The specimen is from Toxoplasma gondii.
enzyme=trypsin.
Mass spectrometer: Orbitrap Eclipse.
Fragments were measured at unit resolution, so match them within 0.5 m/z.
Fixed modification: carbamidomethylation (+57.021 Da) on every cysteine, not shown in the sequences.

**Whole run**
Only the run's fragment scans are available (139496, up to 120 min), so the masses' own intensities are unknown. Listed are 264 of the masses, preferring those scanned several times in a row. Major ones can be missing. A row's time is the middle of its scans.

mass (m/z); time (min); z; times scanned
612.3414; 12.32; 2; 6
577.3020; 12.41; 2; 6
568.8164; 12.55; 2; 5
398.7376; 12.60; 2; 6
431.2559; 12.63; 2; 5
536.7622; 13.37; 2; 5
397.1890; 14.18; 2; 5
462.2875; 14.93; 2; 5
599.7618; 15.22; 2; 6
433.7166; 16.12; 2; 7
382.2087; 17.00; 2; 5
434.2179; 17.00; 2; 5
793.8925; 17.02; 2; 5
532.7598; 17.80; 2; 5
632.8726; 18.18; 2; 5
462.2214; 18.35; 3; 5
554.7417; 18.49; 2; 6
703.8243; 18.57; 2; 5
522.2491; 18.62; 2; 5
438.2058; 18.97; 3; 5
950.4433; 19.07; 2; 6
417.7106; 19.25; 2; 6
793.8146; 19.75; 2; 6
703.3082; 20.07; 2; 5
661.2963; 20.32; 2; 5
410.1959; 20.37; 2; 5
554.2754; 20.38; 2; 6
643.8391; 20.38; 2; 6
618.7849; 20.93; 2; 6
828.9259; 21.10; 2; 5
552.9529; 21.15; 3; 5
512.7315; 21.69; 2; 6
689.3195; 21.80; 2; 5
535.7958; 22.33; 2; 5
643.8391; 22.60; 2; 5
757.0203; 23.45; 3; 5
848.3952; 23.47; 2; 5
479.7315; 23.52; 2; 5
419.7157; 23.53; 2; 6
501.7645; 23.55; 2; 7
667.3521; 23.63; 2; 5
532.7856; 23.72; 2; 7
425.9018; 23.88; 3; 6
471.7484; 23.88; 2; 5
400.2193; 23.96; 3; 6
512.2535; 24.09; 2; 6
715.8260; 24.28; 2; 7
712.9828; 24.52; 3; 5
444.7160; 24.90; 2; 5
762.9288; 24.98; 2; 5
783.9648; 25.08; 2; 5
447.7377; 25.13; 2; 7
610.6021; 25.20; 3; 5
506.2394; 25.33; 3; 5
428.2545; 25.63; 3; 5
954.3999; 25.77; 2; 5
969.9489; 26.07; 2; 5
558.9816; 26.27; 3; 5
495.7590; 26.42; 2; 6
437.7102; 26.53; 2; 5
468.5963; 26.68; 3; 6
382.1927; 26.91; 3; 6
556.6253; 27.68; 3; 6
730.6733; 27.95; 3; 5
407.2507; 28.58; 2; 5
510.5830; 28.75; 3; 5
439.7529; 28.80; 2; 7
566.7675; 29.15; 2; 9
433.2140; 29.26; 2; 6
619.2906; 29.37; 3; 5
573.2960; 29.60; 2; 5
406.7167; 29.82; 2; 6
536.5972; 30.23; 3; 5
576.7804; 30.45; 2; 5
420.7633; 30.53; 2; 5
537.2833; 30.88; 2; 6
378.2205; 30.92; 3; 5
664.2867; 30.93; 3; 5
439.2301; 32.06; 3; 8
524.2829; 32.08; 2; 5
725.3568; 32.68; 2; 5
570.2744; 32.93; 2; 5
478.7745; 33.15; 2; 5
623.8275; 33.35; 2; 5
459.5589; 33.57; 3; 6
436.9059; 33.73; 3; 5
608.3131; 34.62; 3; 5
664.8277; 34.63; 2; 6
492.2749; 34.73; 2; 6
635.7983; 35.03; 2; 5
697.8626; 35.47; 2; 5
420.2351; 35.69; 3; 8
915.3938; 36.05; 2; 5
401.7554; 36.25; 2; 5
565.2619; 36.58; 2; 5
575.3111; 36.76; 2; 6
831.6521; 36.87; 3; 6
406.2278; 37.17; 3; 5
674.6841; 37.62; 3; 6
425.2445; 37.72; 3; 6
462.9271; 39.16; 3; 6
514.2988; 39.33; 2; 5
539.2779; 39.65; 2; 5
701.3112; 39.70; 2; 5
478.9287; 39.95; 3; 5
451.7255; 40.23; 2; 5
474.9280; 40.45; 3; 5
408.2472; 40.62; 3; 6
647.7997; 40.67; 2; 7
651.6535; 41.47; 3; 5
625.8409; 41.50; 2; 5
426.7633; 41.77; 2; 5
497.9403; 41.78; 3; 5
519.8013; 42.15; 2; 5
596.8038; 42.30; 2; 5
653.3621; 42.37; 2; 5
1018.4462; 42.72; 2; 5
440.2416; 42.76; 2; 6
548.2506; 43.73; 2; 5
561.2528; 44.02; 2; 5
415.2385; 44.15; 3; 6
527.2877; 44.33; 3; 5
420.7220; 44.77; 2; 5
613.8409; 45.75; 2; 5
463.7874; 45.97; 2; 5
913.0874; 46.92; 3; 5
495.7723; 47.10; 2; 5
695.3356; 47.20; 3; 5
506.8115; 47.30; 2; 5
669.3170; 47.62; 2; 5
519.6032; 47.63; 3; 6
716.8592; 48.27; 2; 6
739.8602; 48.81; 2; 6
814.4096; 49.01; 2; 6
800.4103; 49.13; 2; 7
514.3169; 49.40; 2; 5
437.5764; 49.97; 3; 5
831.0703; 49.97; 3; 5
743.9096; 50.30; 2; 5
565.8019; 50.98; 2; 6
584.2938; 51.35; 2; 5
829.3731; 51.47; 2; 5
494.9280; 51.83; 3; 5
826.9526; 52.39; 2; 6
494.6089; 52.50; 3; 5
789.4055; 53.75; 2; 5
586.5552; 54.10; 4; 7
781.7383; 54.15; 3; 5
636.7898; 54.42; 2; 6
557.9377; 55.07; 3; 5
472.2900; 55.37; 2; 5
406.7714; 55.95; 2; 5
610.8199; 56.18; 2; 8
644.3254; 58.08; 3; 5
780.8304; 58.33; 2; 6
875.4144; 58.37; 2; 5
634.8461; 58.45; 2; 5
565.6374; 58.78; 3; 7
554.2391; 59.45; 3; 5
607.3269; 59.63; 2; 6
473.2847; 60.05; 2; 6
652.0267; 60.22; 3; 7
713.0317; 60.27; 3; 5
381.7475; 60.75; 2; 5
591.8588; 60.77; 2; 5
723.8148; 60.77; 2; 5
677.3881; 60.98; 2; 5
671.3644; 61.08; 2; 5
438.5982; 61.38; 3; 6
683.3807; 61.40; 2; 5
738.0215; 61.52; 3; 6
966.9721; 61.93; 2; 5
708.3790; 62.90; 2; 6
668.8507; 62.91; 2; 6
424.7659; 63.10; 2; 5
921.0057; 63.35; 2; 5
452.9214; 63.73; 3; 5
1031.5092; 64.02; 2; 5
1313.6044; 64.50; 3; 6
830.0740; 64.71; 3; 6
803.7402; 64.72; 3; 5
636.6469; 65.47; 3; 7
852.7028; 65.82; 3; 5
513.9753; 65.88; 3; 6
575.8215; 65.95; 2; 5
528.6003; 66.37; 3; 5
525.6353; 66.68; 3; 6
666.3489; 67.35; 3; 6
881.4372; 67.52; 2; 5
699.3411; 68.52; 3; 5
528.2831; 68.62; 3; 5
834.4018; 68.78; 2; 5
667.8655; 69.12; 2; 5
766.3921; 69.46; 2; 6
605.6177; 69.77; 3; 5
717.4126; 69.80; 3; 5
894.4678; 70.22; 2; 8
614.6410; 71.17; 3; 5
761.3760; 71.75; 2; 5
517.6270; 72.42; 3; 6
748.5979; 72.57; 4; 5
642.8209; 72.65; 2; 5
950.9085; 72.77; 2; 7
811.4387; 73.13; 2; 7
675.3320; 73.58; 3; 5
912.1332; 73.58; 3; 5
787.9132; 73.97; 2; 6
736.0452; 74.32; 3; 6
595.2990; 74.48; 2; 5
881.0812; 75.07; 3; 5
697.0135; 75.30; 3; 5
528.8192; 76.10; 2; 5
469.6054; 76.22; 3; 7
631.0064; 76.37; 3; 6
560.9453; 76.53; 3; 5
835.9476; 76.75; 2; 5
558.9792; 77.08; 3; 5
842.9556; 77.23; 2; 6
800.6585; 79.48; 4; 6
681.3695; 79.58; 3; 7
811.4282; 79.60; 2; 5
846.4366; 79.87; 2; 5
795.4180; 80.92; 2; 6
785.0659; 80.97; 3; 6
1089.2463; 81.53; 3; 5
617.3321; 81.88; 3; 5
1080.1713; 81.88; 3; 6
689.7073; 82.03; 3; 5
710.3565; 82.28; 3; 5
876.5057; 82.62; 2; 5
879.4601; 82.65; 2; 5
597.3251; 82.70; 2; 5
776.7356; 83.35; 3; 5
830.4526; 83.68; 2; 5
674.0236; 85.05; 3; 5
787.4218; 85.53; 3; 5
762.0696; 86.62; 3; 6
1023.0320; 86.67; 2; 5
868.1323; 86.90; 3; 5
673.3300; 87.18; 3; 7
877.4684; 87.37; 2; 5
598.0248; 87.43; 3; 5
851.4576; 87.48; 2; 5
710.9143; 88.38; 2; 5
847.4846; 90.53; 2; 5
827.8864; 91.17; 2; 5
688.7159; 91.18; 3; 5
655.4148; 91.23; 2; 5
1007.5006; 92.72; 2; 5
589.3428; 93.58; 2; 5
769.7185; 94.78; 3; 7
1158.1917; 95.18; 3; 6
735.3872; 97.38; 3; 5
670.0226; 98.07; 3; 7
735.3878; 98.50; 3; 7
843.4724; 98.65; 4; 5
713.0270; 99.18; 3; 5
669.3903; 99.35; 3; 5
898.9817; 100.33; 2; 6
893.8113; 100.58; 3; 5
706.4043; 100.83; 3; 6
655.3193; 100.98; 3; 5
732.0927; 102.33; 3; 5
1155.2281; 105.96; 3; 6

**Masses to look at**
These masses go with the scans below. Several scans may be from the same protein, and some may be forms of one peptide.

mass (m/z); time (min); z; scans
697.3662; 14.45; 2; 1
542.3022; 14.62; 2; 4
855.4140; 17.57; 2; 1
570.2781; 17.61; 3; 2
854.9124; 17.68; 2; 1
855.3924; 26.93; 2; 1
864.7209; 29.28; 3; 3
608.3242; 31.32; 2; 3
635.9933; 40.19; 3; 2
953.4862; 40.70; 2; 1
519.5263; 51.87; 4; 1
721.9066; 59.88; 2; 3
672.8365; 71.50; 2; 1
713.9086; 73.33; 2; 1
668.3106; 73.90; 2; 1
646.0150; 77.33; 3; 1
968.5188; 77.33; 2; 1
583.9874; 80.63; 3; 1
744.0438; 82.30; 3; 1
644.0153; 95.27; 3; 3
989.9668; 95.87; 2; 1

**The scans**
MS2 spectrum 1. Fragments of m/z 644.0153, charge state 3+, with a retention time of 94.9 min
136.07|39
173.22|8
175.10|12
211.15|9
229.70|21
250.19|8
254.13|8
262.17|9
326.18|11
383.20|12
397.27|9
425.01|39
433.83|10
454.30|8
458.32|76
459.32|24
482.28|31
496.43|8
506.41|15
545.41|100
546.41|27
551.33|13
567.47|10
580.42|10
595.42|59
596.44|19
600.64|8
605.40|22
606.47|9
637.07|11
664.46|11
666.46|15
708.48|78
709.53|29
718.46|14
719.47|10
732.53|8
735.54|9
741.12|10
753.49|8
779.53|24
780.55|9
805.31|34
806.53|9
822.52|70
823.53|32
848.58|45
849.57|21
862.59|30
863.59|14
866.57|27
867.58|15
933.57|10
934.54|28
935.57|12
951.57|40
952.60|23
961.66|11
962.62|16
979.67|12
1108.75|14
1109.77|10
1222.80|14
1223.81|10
Potential peptides: no peptide assigned

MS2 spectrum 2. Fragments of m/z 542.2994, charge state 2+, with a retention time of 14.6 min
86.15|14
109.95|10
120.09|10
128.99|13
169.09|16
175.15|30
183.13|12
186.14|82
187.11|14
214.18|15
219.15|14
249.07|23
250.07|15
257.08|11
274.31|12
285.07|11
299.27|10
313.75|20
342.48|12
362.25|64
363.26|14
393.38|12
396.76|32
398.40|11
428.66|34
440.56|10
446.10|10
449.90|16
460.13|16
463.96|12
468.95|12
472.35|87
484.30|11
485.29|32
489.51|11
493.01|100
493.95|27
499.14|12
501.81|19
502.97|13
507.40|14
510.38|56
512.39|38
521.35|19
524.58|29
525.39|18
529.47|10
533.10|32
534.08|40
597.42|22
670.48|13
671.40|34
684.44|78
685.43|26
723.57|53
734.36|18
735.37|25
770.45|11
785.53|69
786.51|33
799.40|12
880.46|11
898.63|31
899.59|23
Potential peptides: {"ANLTSSHVVR": "99%"}
Assignments:
mz,ion
175.15,y1
274.31,y2
510.38,y4
597.42,y5
684.44,y6
785.53,y7
393.38,y7^2+
898.63,y8
449.90,y8^2+
186.14,b2
299.27,b3
169.09,b2-17
533.10,parent-18^2+
86.15,immonium L/I
685.43,y6 isotope
786.51,y7 isotope

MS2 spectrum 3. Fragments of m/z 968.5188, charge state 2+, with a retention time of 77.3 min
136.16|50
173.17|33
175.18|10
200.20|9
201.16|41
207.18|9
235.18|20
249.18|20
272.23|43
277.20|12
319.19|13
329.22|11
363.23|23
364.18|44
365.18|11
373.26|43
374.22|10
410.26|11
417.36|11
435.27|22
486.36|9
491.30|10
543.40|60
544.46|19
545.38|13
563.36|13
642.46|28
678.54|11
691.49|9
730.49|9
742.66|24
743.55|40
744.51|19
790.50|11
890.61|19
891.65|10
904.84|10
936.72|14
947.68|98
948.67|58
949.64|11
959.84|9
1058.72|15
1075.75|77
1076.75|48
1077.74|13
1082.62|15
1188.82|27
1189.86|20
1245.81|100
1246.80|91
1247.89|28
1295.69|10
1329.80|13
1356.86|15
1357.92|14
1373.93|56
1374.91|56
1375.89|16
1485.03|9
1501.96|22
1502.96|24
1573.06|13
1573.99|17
Potential peptides: {"TVYAQQGLQGFTVGLTPR": "99%"}
Assignments:
mz,ion
175.18,y1
272.23,y2
373.26,y3
486.36,y4
543.40,y5
642.46,y6
743.55,y7
890.61,y8
947.68,y9
1075.75,y10
1188.82,y11
1245.81,y12
1373.93,y13
1501.96,y14
1573.06,y15
201.16,b2
364.18,b3
435.27,b4
563.36,b5
691.49,b6
1058.72,y10-17
1356.86,y13-17
742.66,y14-18^2+
417.36,b4-18
730.49,b7-18
173.17,a2
959.84,parent-18^2+
136.16,immonium Y
365.18,b3 isotope
374.22,y3 isotope
544.46,y5 isotope
744.51,y7 isotope
891.65,y8 isotope
948.67,y9 isotope
1076.75,y10 isotope
1189.86,y11 isotope
1246.80,y12 isotope
1357.92,y13-17 isotope
1374.91,y13 isotope
1502.96,y14 isotope

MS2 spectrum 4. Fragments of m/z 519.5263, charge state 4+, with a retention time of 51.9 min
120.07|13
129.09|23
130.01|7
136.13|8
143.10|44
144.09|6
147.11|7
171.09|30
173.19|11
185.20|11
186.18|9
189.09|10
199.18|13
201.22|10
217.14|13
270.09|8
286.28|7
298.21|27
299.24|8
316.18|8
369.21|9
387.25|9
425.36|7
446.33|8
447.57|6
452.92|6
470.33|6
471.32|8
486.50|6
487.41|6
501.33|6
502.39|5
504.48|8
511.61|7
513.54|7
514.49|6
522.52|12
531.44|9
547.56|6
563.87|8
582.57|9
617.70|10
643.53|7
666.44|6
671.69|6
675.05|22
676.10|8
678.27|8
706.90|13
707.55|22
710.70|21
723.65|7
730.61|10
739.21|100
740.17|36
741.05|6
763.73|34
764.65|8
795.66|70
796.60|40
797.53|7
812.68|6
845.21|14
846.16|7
Potential peptides: {"AVDTVLGANAERVEEM[+15.9949]VKK": "99%"}
Assignments:
mz,ion
147.11,y1
582.57,y9^2+
617.70,y10^2+
675.05,y11^2+
710.70,y12^2+
739.21,y13^2+
795.66,y14^2+
845.21,y15^2+
171.09,b2
286.28,b3
387.25,b4
129.09,y1-18
369.21,b4-18
143.10,a2

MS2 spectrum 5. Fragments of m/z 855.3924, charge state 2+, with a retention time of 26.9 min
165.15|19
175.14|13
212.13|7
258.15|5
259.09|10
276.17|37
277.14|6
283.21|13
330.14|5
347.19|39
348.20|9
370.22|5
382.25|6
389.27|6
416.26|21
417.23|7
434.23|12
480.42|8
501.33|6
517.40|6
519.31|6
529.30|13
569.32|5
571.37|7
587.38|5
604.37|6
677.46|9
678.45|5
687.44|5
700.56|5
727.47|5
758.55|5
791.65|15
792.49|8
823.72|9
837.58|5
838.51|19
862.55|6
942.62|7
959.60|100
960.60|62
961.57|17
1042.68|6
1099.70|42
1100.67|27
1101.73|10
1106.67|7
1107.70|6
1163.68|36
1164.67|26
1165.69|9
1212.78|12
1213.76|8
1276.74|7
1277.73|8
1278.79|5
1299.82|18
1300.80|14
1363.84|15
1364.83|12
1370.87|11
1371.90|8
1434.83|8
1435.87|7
Potential peptides: {"M[+15.9949]QASIGM[+15.9949]PGQCQTIR": "99%"}
Assignments:
mz,ion
175.14,y1
389.27,y3
517.40,y4
677.46,y5
862.55,y7
959.60,y8
480.42,y8^2+
1106.67,y9
1163.68,y10
1276.74,y11
1363.84,y12
1434.83,y13
276.17,b2
347.19,b3
434.23,b4
604.37,b6
942.62,y8-17
258.15,b2-18
259.09,b2-17
330.14,b3-17
416.26,b4-18
529.30,b5-18
587.38,b6-17
519.31,a5
678.45,y5 isotope
960.60,y8 isotope
1107.70,y9 isotope
1164.67,y10 isotope
1364.83,y12 isotope
1435.87,y13 isotope

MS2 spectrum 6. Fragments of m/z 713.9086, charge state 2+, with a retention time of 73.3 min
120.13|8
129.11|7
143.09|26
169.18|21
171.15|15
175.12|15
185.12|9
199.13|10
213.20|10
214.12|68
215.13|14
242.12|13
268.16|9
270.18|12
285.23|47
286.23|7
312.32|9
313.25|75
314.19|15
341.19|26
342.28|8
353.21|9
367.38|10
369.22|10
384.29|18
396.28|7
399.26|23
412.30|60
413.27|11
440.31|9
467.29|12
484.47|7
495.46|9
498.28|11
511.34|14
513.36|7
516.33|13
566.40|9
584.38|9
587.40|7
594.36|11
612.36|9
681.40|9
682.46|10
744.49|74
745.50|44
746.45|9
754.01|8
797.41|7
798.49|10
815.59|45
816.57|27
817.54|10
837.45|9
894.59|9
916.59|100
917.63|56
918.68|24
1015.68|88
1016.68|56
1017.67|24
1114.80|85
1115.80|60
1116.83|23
Potential peptides: {"AAAVVVTAPMELVR": "99%"}
Assignments:
mz,ion
175.12,y1
516.33,y4
744.49,y6
815.59,y7
916.59,y8
1015.68,y9
1114.80,y10
143.09,b2
214.12,b3
313.25,b4
412.30,b5
511.34,b6
612.36,b7
369.22,y3-18
498.28,y4-18
797.41,y7-18
798.49,y7-17
594.36,b7-18
285.23,a4
384.29,a5
413.27,b5 isotope
745.50,y6 isotope
816.57,y7 isotope
917.63,y8 isotope
1016.68,y9 isotope
1115.80,y10 isotope

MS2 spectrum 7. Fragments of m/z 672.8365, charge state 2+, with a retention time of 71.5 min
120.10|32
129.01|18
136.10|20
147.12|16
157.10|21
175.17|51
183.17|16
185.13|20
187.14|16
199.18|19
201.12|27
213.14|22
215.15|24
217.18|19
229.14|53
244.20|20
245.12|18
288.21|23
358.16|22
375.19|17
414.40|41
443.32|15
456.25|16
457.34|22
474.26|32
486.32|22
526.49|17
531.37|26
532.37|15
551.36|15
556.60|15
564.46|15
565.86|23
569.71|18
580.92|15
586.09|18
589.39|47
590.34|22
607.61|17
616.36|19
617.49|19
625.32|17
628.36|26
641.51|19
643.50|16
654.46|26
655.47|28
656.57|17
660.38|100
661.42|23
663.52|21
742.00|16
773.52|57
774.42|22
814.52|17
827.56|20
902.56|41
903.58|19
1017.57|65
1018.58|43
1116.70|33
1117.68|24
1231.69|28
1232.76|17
Potential peptides: {"IDVDELADVAER": "99%"}
Assignments:
mz,ion
175.17,y1
375.19,y3
474.26,y4
589.39,y5
660.38,y6
773.52,y7
902.56,y8
1017.57,y9
1116.70,y10
1231.69,y11
616.36,y11^2+
229.14,b2
443.32,b4
157.10,y1-18
457.34,y4-17
201.12,a2
590.34,y5 isotope
661.42,y6 isotope
774.42,y7 isotope
903.58,y8 isotope
1018.58,y9 isotope
1117.68,y10 isotope
1232.76,y11 isotope

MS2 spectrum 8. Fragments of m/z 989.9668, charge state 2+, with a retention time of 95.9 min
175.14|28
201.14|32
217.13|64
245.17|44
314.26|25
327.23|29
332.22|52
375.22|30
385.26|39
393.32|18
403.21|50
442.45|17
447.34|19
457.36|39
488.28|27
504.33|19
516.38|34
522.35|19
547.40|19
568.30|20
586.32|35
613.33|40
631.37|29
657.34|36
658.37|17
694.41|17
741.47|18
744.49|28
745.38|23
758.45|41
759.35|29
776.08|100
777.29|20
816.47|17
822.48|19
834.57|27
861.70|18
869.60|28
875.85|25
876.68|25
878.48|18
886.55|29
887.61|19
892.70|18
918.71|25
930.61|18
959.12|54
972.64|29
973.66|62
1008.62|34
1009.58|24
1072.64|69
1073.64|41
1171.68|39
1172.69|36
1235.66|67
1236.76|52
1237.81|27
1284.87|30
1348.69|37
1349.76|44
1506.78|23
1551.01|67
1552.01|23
Potential peptides: {"DLPFSAIYWQTAEYM[+15.9949]K": "99%"}
Assignments:
mz,ion
457.36,y3
586.32,y4
657.34,y5
758.45,y6
886.55,y7
1072.64,y8
1235.66,y9
1348.69,y10
1506.78,y12
631.37,b6
744.49,b7
568.30,y4-18
741.47,y6-17
613.33,b6-18
201.14,a2
658.37,y5 isotope
887.61,y7 isotope
1073.64,y8 isotope
1236.76,y9 isotope

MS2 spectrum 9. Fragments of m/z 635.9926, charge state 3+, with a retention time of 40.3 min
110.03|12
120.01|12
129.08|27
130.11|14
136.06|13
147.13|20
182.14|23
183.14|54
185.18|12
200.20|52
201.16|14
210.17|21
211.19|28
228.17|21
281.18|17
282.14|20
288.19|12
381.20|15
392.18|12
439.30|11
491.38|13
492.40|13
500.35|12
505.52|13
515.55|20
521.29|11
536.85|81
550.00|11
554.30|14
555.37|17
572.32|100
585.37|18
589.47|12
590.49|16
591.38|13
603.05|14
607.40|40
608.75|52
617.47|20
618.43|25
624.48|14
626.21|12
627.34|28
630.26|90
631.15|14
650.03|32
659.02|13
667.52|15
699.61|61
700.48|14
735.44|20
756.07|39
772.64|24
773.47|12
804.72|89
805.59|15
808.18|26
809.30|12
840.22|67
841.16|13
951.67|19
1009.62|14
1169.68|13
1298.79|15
Potential peptides: {"QVAPLVEAM[+15.9949]SEKPEYAK": "99%"}
Assignments:
mz,ion
147.13,y1
381.20,y3
607.40,y5
735.44,y6
550.00,y9^2+
1169.68,y10
585.37,y10^2+
650.03,y11^2+
699.61,y12^2+
756.07,y13^2+
804.72,y14^2+
536.85,y14^3+
840.22,y15^2+
228.17,b2
129.08,y1-18
210.17,b2-18
211.19,b2-17
281.18,b3-18
282.14,b3-17
491.38,b5-18
200.20,a2 or y2-18
630.26,parent-18^3+
136.06,immonium Y

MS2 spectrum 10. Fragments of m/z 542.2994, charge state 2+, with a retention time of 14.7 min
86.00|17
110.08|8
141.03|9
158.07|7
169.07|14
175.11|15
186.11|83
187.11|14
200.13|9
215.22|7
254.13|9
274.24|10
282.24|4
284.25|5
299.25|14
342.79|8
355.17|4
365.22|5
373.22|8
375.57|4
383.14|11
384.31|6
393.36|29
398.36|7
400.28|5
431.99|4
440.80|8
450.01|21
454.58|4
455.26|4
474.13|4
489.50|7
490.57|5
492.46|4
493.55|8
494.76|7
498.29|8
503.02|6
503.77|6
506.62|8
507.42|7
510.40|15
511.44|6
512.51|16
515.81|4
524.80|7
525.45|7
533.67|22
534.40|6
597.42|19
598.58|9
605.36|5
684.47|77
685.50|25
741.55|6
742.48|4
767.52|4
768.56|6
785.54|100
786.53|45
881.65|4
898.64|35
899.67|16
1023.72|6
The same precursor as scan 2 and at about the same time. Recurring here: scan 2's y2, y4, y5, y6, y7, y7^2+, y8 and y8^2+.
Potential peptides: {"ANLTSSHVVR": "99%"}
Assignments:
mz,ion
175.11,y1
274.24,y2
373.22,y3
510.40,y4
597.42,y5
684.47,y6
342.79,y6^2+
785.54,y7
393.36,y7^2+
898.64,y8
450.01,y8^2+
186.11,b2
299.25,b3
400.28,b4
492.46,y4-18
767.52,y7-18
768.56,y7-17
169.07,b2-17
282.24,b3-17
383.14,b4-17
533.67,parent-18^2+
110.08,immonium H
511.44,y4 isotope
598.58,y5 isotope
685.50,y6 isotope
786.53,y7 isotope
899.67,y8 isotope

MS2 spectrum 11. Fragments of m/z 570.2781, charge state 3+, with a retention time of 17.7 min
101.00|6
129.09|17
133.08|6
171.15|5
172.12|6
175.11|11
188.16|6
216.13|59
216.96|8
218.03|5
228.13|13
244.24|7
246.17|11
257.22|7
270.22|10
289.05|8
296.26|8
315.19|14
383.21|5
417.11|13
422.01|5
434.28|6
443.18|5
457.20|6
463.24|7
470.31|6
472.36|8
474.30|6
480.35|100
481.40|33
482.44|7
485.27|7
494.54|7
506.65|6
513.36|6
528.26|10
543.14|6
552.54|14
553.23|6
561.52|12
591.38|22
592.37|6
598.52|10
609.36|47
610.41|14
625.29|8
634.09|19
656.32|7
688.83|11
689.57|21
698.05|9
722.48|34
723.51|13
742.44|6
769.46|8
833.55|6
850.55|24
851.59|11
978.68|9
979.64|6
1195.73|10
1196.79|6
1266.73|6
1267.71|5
Potential peptides: {"TNVQAGCQQIEPHAR": "99%"}
Assignments:
mz,ion
175.11,y1
246.17,y2
383.21,y3
480.35,y4
609.36,y5
722.48,y6
850.55,y7
978.68,y8
1195.73,y10
598.52,y10^2+
1266.73,y11
634.09,y11^2+
698.05,y12^2+
216.13,b2
315.19,b3
443.18,b4
228.13,y2-18
463.24,y4-17
591.38,y5-18
833.55,y7-17
688.83,y12-18^2+
553.23,b6-18
485.27,b9-18^2+
188.16,a2
625.29,y11-17^2+ or y11-18^2+
481.40,y4 isotope
610.41,y5 isotope
723.51,y6 isotope
851.59,y7 isotope
979.64,y8 isotope
1196.79,y10 isotope
1267.71,y11 isotope

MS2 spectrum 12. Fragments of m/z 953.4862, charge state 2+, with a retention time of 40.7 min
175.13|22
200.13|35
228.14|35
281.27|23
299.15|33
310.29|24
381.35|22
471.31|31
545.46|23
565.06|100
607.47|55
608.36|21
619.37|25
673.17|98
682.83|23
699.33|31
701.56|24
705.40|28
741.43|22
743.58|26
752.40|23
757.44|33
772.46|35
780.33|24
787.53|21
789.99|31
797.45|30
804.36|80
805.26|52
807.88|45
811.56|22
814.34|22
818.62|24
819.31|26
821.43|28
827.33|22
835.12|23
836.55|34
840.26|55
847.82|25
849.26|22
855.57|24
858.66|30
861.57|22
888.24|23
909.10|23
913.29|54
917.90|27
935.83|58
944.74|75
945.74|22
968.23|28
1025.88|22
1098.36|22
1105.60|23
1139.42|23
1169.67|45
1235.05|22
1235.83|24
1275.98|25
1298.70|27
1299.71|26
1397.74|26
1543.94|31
The same neutral mass as scan 9, in a different charge state and at about the same time. Shared peaks include scan 9's b2, y3, y5, y10, y14^2+ and y15^2+.
Potential peptides: {"QVAPLVEAM[+15.9949]SEKPEYAK": "98%"}
Assignments:
mz,ion
381.35,y3
607.47,y5
1098.36,y9
1169.67,y10
1298.70,y11
1397.74,y12
804.36,y14^2+
840.26,y15^2+
228.14,b2
299.15,b3
281.27,b3-18
200.13,a2
699.33,y12^2+ or b13^2+
944.74,parent-18^2+

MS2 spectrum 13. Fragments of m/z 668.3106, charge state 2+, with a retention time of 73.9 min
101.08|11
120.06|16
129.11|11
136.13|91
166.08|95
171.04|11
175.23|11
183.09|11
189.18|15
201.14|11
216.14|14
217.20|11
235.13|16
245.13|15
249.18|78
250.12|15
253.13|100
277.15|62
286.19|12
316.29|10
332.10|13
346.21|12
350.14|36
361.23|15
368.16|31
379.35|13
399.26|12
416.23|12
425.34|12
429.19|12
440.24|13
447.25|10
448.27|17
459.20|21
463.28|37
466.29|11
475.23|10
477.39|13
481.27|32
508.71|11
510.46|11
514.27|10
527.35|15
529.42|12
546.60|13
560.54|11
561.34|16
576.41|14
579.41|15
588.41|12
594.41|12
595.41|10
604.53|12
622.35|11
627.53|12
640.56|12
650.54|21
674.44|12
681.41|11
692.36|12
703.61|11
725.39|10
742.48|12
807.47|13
Potential peptides: {"YLYSQSLLDSM[+15.9949]": "99%"}
Assignments:
mz,ion
166.08,y1
253.13,y2
368.16,y3
481.27,y4
594.41,y5
681.41,y6
277.15,b2
440.24,b3
527.35,b4
235.13,y2-18
350.14,y3-18
725.39,b6-17
249.18,a2

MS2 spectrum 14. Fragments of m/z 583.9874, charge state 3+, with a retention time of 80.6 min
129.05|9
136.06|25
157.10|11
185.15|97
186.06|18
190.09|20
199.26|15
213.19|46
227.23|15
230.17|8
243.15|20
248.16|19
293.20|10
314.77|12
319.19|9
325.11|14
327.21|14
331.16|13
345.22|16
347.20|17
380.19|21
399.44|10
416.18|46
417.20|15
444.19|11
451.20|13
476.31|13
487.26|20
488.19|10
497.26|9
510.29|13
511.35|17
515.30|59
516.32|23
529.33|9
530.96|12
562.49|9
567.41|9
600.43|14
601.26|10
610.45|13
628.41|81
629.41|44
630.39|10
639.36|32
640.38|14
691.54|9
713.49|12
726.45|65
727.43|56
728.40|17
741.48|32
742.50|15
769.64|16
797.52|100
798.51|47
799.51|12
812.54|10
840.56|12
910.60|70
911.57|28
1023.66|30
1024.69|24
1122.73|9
Potential peptides: {"IVPSCAVLLASYEVTK": "99%"}
Assignments:
mz,ion
248.16,y2
347.20,y3
476.31,y4
639.36,y5
726.45,y6
797.52,y7
399.44,y7^2+
910.60,y8
1023.66,y9
1122.73,y10
769.64,y14^2+
213.19,b2
628.41,b6
840.56,b8
610.45,b6-18
185.15,a2
529.33,a5
600.43,a6
136.06,immonium Y
629.41,b6 isotope
640.38,y5 isotope
798.51,y7 isotope
911.57,y8 isotope

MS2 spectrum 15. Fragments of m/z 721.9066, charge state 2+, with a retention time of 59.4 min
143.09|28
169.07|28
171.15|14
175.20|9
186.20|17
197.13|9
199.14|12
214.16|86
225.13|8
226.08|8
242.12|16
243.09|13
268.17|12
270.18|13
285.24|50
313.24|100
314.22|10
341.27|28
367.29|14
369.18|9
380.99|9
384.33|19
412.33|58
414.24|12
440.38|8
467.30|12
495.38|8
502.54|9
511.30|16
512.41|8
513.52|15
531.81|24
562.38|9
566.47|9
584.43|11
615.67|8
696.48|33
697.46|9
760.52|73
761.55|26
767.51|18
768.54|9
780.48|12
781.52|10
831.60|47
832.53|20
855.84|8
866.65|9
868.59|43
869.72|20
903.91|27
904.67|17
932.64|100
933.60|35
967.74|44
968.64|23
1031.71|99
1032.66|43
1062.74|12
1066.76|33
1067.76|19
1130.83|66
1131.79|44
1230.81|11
Compared with scan 6, the neutral mass is about 16.00 Da heavier. The peaks in common include scan 6's b2, b3, b4, b5, b6 and y1. Moved by the same mass: that scan's y6 to 760.52, y7 to 831.60, y8 to 932.64, y9 to 1031.71, y10 to 1130.83.
Potential peptides: {"AAAVVVTAPM[+15.9949]ELVR": "99%"}
Assignments:
mz,ion
175.20,y1
760.52,y6
831.60,y7
932.64,y8
1031.71,y9
1130.83,y10
615.67,y11^2+
143.09,b2
214.16,b3
313.24,b4
412.33,b5
511.30,b6
780.48,b9
186.20,a3
285.24,a4
384.33,a5
761.55,y6 isotope
832.53,y7 isotope
933.60,y8 isotope
1032.66,y9 isotope
1131.79,y10 isotope

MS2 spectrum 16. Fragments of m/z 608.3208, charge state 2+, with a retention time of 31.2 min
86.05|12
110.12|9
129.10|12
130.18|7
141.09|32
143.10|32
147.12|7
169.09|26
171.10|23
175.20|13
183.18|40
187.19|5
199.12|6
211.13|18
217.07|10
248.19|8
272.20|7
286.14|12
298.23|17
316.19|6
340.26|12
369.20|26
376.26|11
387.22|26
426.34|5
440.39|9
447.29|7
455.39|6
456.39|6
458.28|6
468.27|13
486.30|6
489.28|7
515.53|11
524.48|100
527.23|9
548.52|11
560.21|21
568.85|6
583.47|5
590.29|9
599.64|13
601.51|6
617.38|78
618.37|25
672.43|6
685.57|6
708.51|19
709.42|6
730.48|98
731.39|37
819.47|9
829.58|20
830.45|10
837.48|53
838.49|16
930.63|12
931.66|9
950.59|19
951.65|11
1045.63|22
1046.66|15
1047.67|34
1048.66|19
Relative to scan 4, this peptide measures about 859.45 Da lighter. Recurring here: scan 4's b2, b3 and b4.
Potential peptides: {"AVDTVLGANAER": "99%"}
Assignments:
mz,ion
175.20,y1
489.28,y4
560.21,y5
617.38,y6
730.48,y7
829.58,y8
930.63,y9
1045.63,y10
171.10,b2
286.14,b3
387.22,b4
486.30,b5
369.20,b4-18
468.27,b5-18
143.10,a2
458.28,a5
599.64,parent-18^2+
86.05,immonium L/I
618.37,y6 isotope
731.39,y7 isotope
830.45,y8 isotope
931.66,y9 isotope
1046.66,y10 isotope

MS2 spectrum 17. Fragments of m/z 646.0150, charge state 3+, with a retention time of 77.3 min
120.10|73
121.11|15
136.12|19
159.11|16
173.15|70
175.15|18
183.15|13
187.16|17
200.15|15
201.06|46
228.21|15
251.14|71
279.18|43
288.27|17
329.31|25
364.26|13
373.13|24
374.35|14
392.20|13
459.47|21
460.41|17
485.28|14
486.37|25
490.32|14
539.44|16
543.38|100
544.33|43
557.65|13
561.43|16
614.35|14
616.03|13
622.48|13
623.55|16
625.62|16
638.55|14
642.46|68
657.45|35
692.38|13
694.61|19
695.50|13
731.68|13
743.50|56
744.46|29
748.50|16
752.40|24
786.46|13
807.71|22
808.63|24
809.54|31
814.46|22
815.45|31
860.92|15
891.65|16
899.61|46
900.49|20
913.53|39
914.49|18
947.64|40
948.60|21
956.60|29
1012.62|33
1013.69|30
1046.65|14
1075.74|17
Same neutral mass as scan 3, in a different charge state and at about the same time. Recurring here: that scan's y1, y3, y4, y5, y6, y7, y9 and y10.
Potential peptides: {"TVYAQQGLQGFTVGLTPR": "99%"}
Assignments:
mz,ion
175.15,y1
373.13,y3
187.16,y3^2+
486.37,y4
543.38,y5
642.46,y6
743.50,y7
947.64,y9
1075.74,y10
623.55,y12^2+
201.06,b2
364.26,b3
748.50,b7
1046.65,b10
183.15,b2-18
173.15,a2
120.10,immonium F
136.12,immonium Y
544.33,y5 isotope
744.46,y7 isotope
948.60,y9 isotope

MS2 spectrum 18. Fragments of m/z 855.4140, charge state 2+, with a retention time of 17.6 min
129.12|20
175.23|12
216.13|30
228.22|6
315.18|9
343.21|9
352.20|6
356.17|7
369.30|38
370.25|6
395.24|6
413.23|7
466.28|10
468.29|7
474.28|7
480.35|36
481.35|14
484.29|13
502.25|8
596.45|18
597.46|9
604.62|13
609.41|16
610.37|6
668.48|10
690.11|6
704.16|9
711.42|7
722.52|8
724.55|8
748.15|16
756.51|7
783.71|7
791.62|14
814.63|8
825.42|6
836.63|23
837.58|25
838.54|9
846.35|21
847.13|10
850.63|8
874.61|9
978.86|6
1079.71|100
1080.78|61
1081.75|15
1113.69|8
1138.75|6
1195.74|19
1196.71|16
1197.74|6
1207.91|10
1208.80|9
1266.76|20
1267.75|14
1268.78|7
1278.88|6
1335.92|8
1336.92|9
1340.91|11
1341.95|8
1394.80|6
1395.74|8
Potential peptides: {"TNVQAGCQQIEPHAR at M+1": "99%"}
Assignments:
mz,ion
175.23,y1
480.35,y4
609.41,y5
722.52,y6
850.63,y7
1138.75,y9
1195.74,y10
1266.76,y11
1394.80,y12
216.13,b2
315.18,b3
228.22,y2-18
481.35,y4 isotope
610.37,y5 isotope
1196.71,y10 isotope
1267.75,y11 isotope

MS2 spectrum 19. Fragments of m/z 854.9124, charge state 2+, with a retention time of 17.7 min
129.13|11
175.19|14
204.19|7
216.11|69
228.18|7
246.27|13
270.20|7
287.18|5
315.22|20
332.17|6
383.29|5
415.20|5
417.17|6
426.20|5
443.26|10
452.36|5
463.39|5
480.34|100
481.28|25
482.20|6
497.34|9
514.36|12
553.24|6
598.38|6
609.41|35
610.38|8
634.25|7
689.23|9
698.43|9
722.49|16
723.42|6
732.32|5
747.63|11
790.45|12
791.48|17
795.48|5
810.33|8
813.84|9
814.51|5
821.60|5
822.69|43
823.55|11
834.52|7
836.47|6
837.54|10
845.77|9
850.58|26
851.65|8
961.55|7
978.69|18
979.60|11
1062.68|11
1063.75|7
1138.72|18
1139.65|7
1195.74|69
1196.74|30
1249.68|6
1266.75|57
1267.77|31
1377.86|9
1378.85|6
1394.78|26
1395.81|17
The same neutral mass as scan 11, at another charge and at about the same time. Shared peaks include scan 11's y4, y5, y6, y7, y8, y10, y10^2+ and y11.
Potential peptides: {"TNVQAGCQQIEPHAR": "99%"}
Assignments:
mz,ion
175.19,y1
246.27,y2
383.29,y3
480.34,y4
609.41,y5
722.49,y6
850.58,y7
978.69,y8
1138.72,y9
1195.74,y10
598.38,y10^2+
1266.75,y11
1394.78,y12
747.63,y13^2+
216.11,b2
315.22,b3
443.26,b4
514.36,b5
228.18,y2-18
463.39,y4-17
961.55,y8-17
1249.68,y11-17
795.48,y14-18^2+
426.20,b4-17
497.34,b5-17
553.24,b6-18
287.18,a3
415.20,a4
845.77,parent-18^2+
481.28,y4 isotope
610.38,y5 isotope
723.42,y6 isotope
851.65,y7 isotope
979.60,y8 isotope
1139.65,y9 isotope
1196.74,y10 isotope
1267.77,y11 isotope
1395.81,y12 isotope

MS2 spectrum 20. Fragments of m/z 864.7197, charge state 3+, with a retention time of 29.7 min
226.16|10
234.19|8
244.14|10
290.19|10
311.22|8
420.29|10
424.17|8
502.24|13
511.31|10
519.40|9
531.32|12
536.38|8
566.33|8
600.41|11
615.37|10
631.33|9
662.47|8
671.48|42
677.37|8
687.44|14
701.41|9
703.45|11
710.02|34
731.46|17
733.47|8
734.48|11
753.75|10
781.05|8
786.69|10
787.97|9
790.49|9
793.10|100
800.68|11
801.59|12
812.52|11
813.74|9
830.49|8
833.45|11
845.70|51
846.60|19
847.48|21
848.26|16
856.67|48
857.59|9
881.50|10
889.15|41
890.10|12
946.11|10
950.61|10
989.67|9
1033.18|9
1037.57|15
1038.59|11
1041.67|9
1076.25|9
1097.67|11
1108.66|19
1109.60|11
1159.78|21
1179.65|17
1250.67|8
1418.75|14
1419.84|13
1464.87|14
Potential peptides: {"DTPGASSSLSPSSPAAAASCSHSSSASK": "99%"}
Assignments:
mz,ion
234.19,y2
566.33,y6
790.49,y8
950.61,y9
1037.57,y10
519.40,y10^2+
1108.66,y11
1179.65,y12
1250.67,y13
1418.75,y15
710.02,y15^2+
753.75,y16^2+
845.70,y18^2+
889.15,y19^2+
1076.25,y23^2+
793.10,y26^3+
671.48,b15^2+
511.31,b6-18
703.45,y7 or b8
1038.59,y10 isotope
1109.60,y11 isotope
1419.84,y15 isotope

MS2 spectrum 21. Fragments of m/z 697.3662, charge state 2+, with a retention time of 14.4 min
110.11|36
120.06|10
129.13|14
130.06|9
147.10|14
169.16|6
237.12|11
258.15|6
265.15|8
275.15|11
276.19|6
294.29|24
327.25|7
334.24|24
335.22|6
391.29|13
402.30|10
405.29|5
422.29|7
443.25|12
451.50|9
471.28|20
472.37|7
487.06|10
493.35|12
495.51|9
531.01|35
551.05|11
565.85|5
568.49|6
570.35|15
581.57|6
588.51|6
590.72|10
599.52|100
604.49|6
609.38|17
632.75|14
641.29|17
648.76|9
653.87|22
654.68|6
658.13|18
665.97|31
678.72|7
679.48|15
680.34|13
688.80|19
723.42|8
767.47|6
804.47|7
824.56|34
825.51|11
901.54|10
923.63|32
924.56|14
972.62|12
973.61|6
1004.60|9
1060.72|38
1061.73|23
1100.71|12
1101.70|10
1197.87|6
Potential peptides: {"PVHHVTTEAQFK": "99%"}
Assignments:
mz,ion
147.10,y1
294.29,y2
422.29,y3
493.35,y4
723.42,y6
824.56,y7
923.63,y8
1060.72,y9
531.01,y9^2+
1197.87,y10
599.52,y10^2+
334.24,b3
471.28,b4
570.35,b5
901.54,b8
451.50,b8^2+
972.62,b9
487.06,b9^2+
1100.71,b10
551.05,b10^2+
129.13,y1-18
405.29,y3-17
604.49,y5-18
169.16,a2
443.25,a4
688.80,parent-18^2+
110.11,immonium H
120.06,immonium F
472.37,b4 isotope
825.51,y7 isotope
924.56,y8 isotope
973.61,b9 isotope
1061.73,y9 isotope
1101.70,b10 isotope

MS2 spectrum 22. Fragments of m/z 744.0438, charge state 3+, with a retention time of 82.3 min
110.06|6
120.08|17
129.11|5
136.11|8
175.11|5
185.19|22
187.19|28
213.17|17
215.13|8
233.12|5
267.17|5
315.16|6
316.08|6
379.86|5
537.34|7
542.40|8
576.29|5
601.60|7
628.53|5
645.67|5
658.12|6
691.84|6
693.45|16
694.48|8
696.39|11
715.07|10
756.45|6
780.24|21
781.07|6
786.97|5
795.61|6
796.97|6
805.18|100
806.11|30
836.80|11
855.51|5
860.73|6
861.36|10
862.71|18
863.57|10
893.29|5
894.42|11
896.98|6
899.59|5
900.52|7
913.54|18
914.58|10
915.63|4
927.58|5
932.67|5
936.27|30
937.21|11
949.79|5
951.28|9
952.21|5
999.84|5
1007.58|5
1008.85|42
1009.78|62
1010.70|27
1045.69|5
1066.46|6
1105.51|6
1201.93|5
Potential peptides: {"VLFFDPETRPDPDEVLQGR": "99%"}
Assignments:
mz,ion
175.11,y1
913.54,y8
691.84,y12^2+
805.18,y14^2+
862.71,y15^2+
1009.78,y17^2+
213.17,b2
1105.51,b9
215.13,y2-17
185.19,a2
936.27,y16^2+ or b16^2+
120.08,immonium F
914.58,y8 isotope

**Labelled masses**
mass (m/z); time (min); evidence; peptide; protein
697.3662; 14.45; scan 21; PVHHVTTEAQFK; Thioredoxin (A0A125YIY3)
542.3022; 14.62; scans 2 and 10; ANLTSSHVVR; Carrier superfamily protein (A0A125YYN4)
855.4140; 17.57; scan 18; TNVQAGCQQIEPHAR at M+1; Carrier superfamily protein (A0A125YYN4)
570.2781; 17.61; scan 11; TNVQAGCQQIEPHAR; Carrier superfamily protein (A0A125YYN4)
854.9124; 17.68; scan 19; TNVQAGCQQIEPHAR; Carrier superfamily protein (A0A125YYN4)
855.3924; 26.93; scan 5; M[+15.9949]QASIGM[+15.9949]PGQCQTIR; Carrier superfamily protein (A0A125YYN4)
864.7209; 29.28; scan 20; DTPGASSSLSPSSPAAAASCSHSSSASK; Carrier superfamily protein (A0A125YYN4)
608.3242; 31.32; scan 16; AVDTVLGANAER; Thioredoxin (A0A125YIY3)
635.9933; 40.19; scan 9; QVAPLVEAM[+15.9949]SEKPEYAK; Thioredoxin (A0A125YIY3)
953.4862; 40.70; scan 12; QVAPLVEAM[+15.9949]SEKPEYAK; Thioredoxin (A0A125YIY3)
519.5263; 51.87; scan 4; AVDTVLGANAERVEEM[+15.9949]VKK; Thioredoxin (A0A125YIY3)
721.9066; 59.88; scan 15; AAAVVVTAPM[+15.9949]ELVR; Carrier superfamily protein (A0A125YYN4)
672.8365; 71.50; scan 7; IDVDELADVAER; Thioredoxin (A0A125YIY3)
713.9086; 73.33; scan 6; AAAVVVTAPMELVR; Carrier superfamily protein (A0A125YYN4)
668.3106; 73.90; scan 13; YLYSQSLLDSM[+15.9949]; Carrier superfamily protein (A0A125YYN4)
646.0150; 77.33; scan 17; TVYAQQGLQGFTVGLTPR; Carrier superfamily protein (A0A125YYN4)
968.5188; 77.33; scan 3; TVYAQQGLQGFTVGLTPR; Carrier superfamily protein (A0A125YYN4)
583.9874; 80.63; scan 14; IVPSCAVLLASYEVTK; Carrier superfamily protein (A0A125YYN4)
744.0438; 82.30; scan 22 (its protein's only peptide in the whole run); VLFFDPETRPDPDEVLQGR; Uncharacterized protein (S8F610) (rests on one peptide)
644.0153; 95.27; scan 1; unassigned; -
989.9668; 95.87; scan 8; DLPFSAIYWQTAEYM[+15.9949]K; Carrier superfamily protein (A0A125YYN4)

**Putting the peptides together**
- Scans 2, 3, 5, 6, 8, 10, 11, 13, 14, 15, 17, 18, 19 and 20: 9 peptides of Carrier superfamily protein (TGME49_248320, A0A125YYN4). These scans cover residues 42-51, 102-115, 118-132, 158-173, 211-238, 279-293, 311-328 and 332-358 of its 358 residues.
- Scans 4, 7, 9, 12, 16 and 21: 5 peptides of Thioredoxin (TGME49_293870, A0A125YIY3). These scans cover residues 2-13, 36-52, 58-69 and 86-104 of its 106 residues.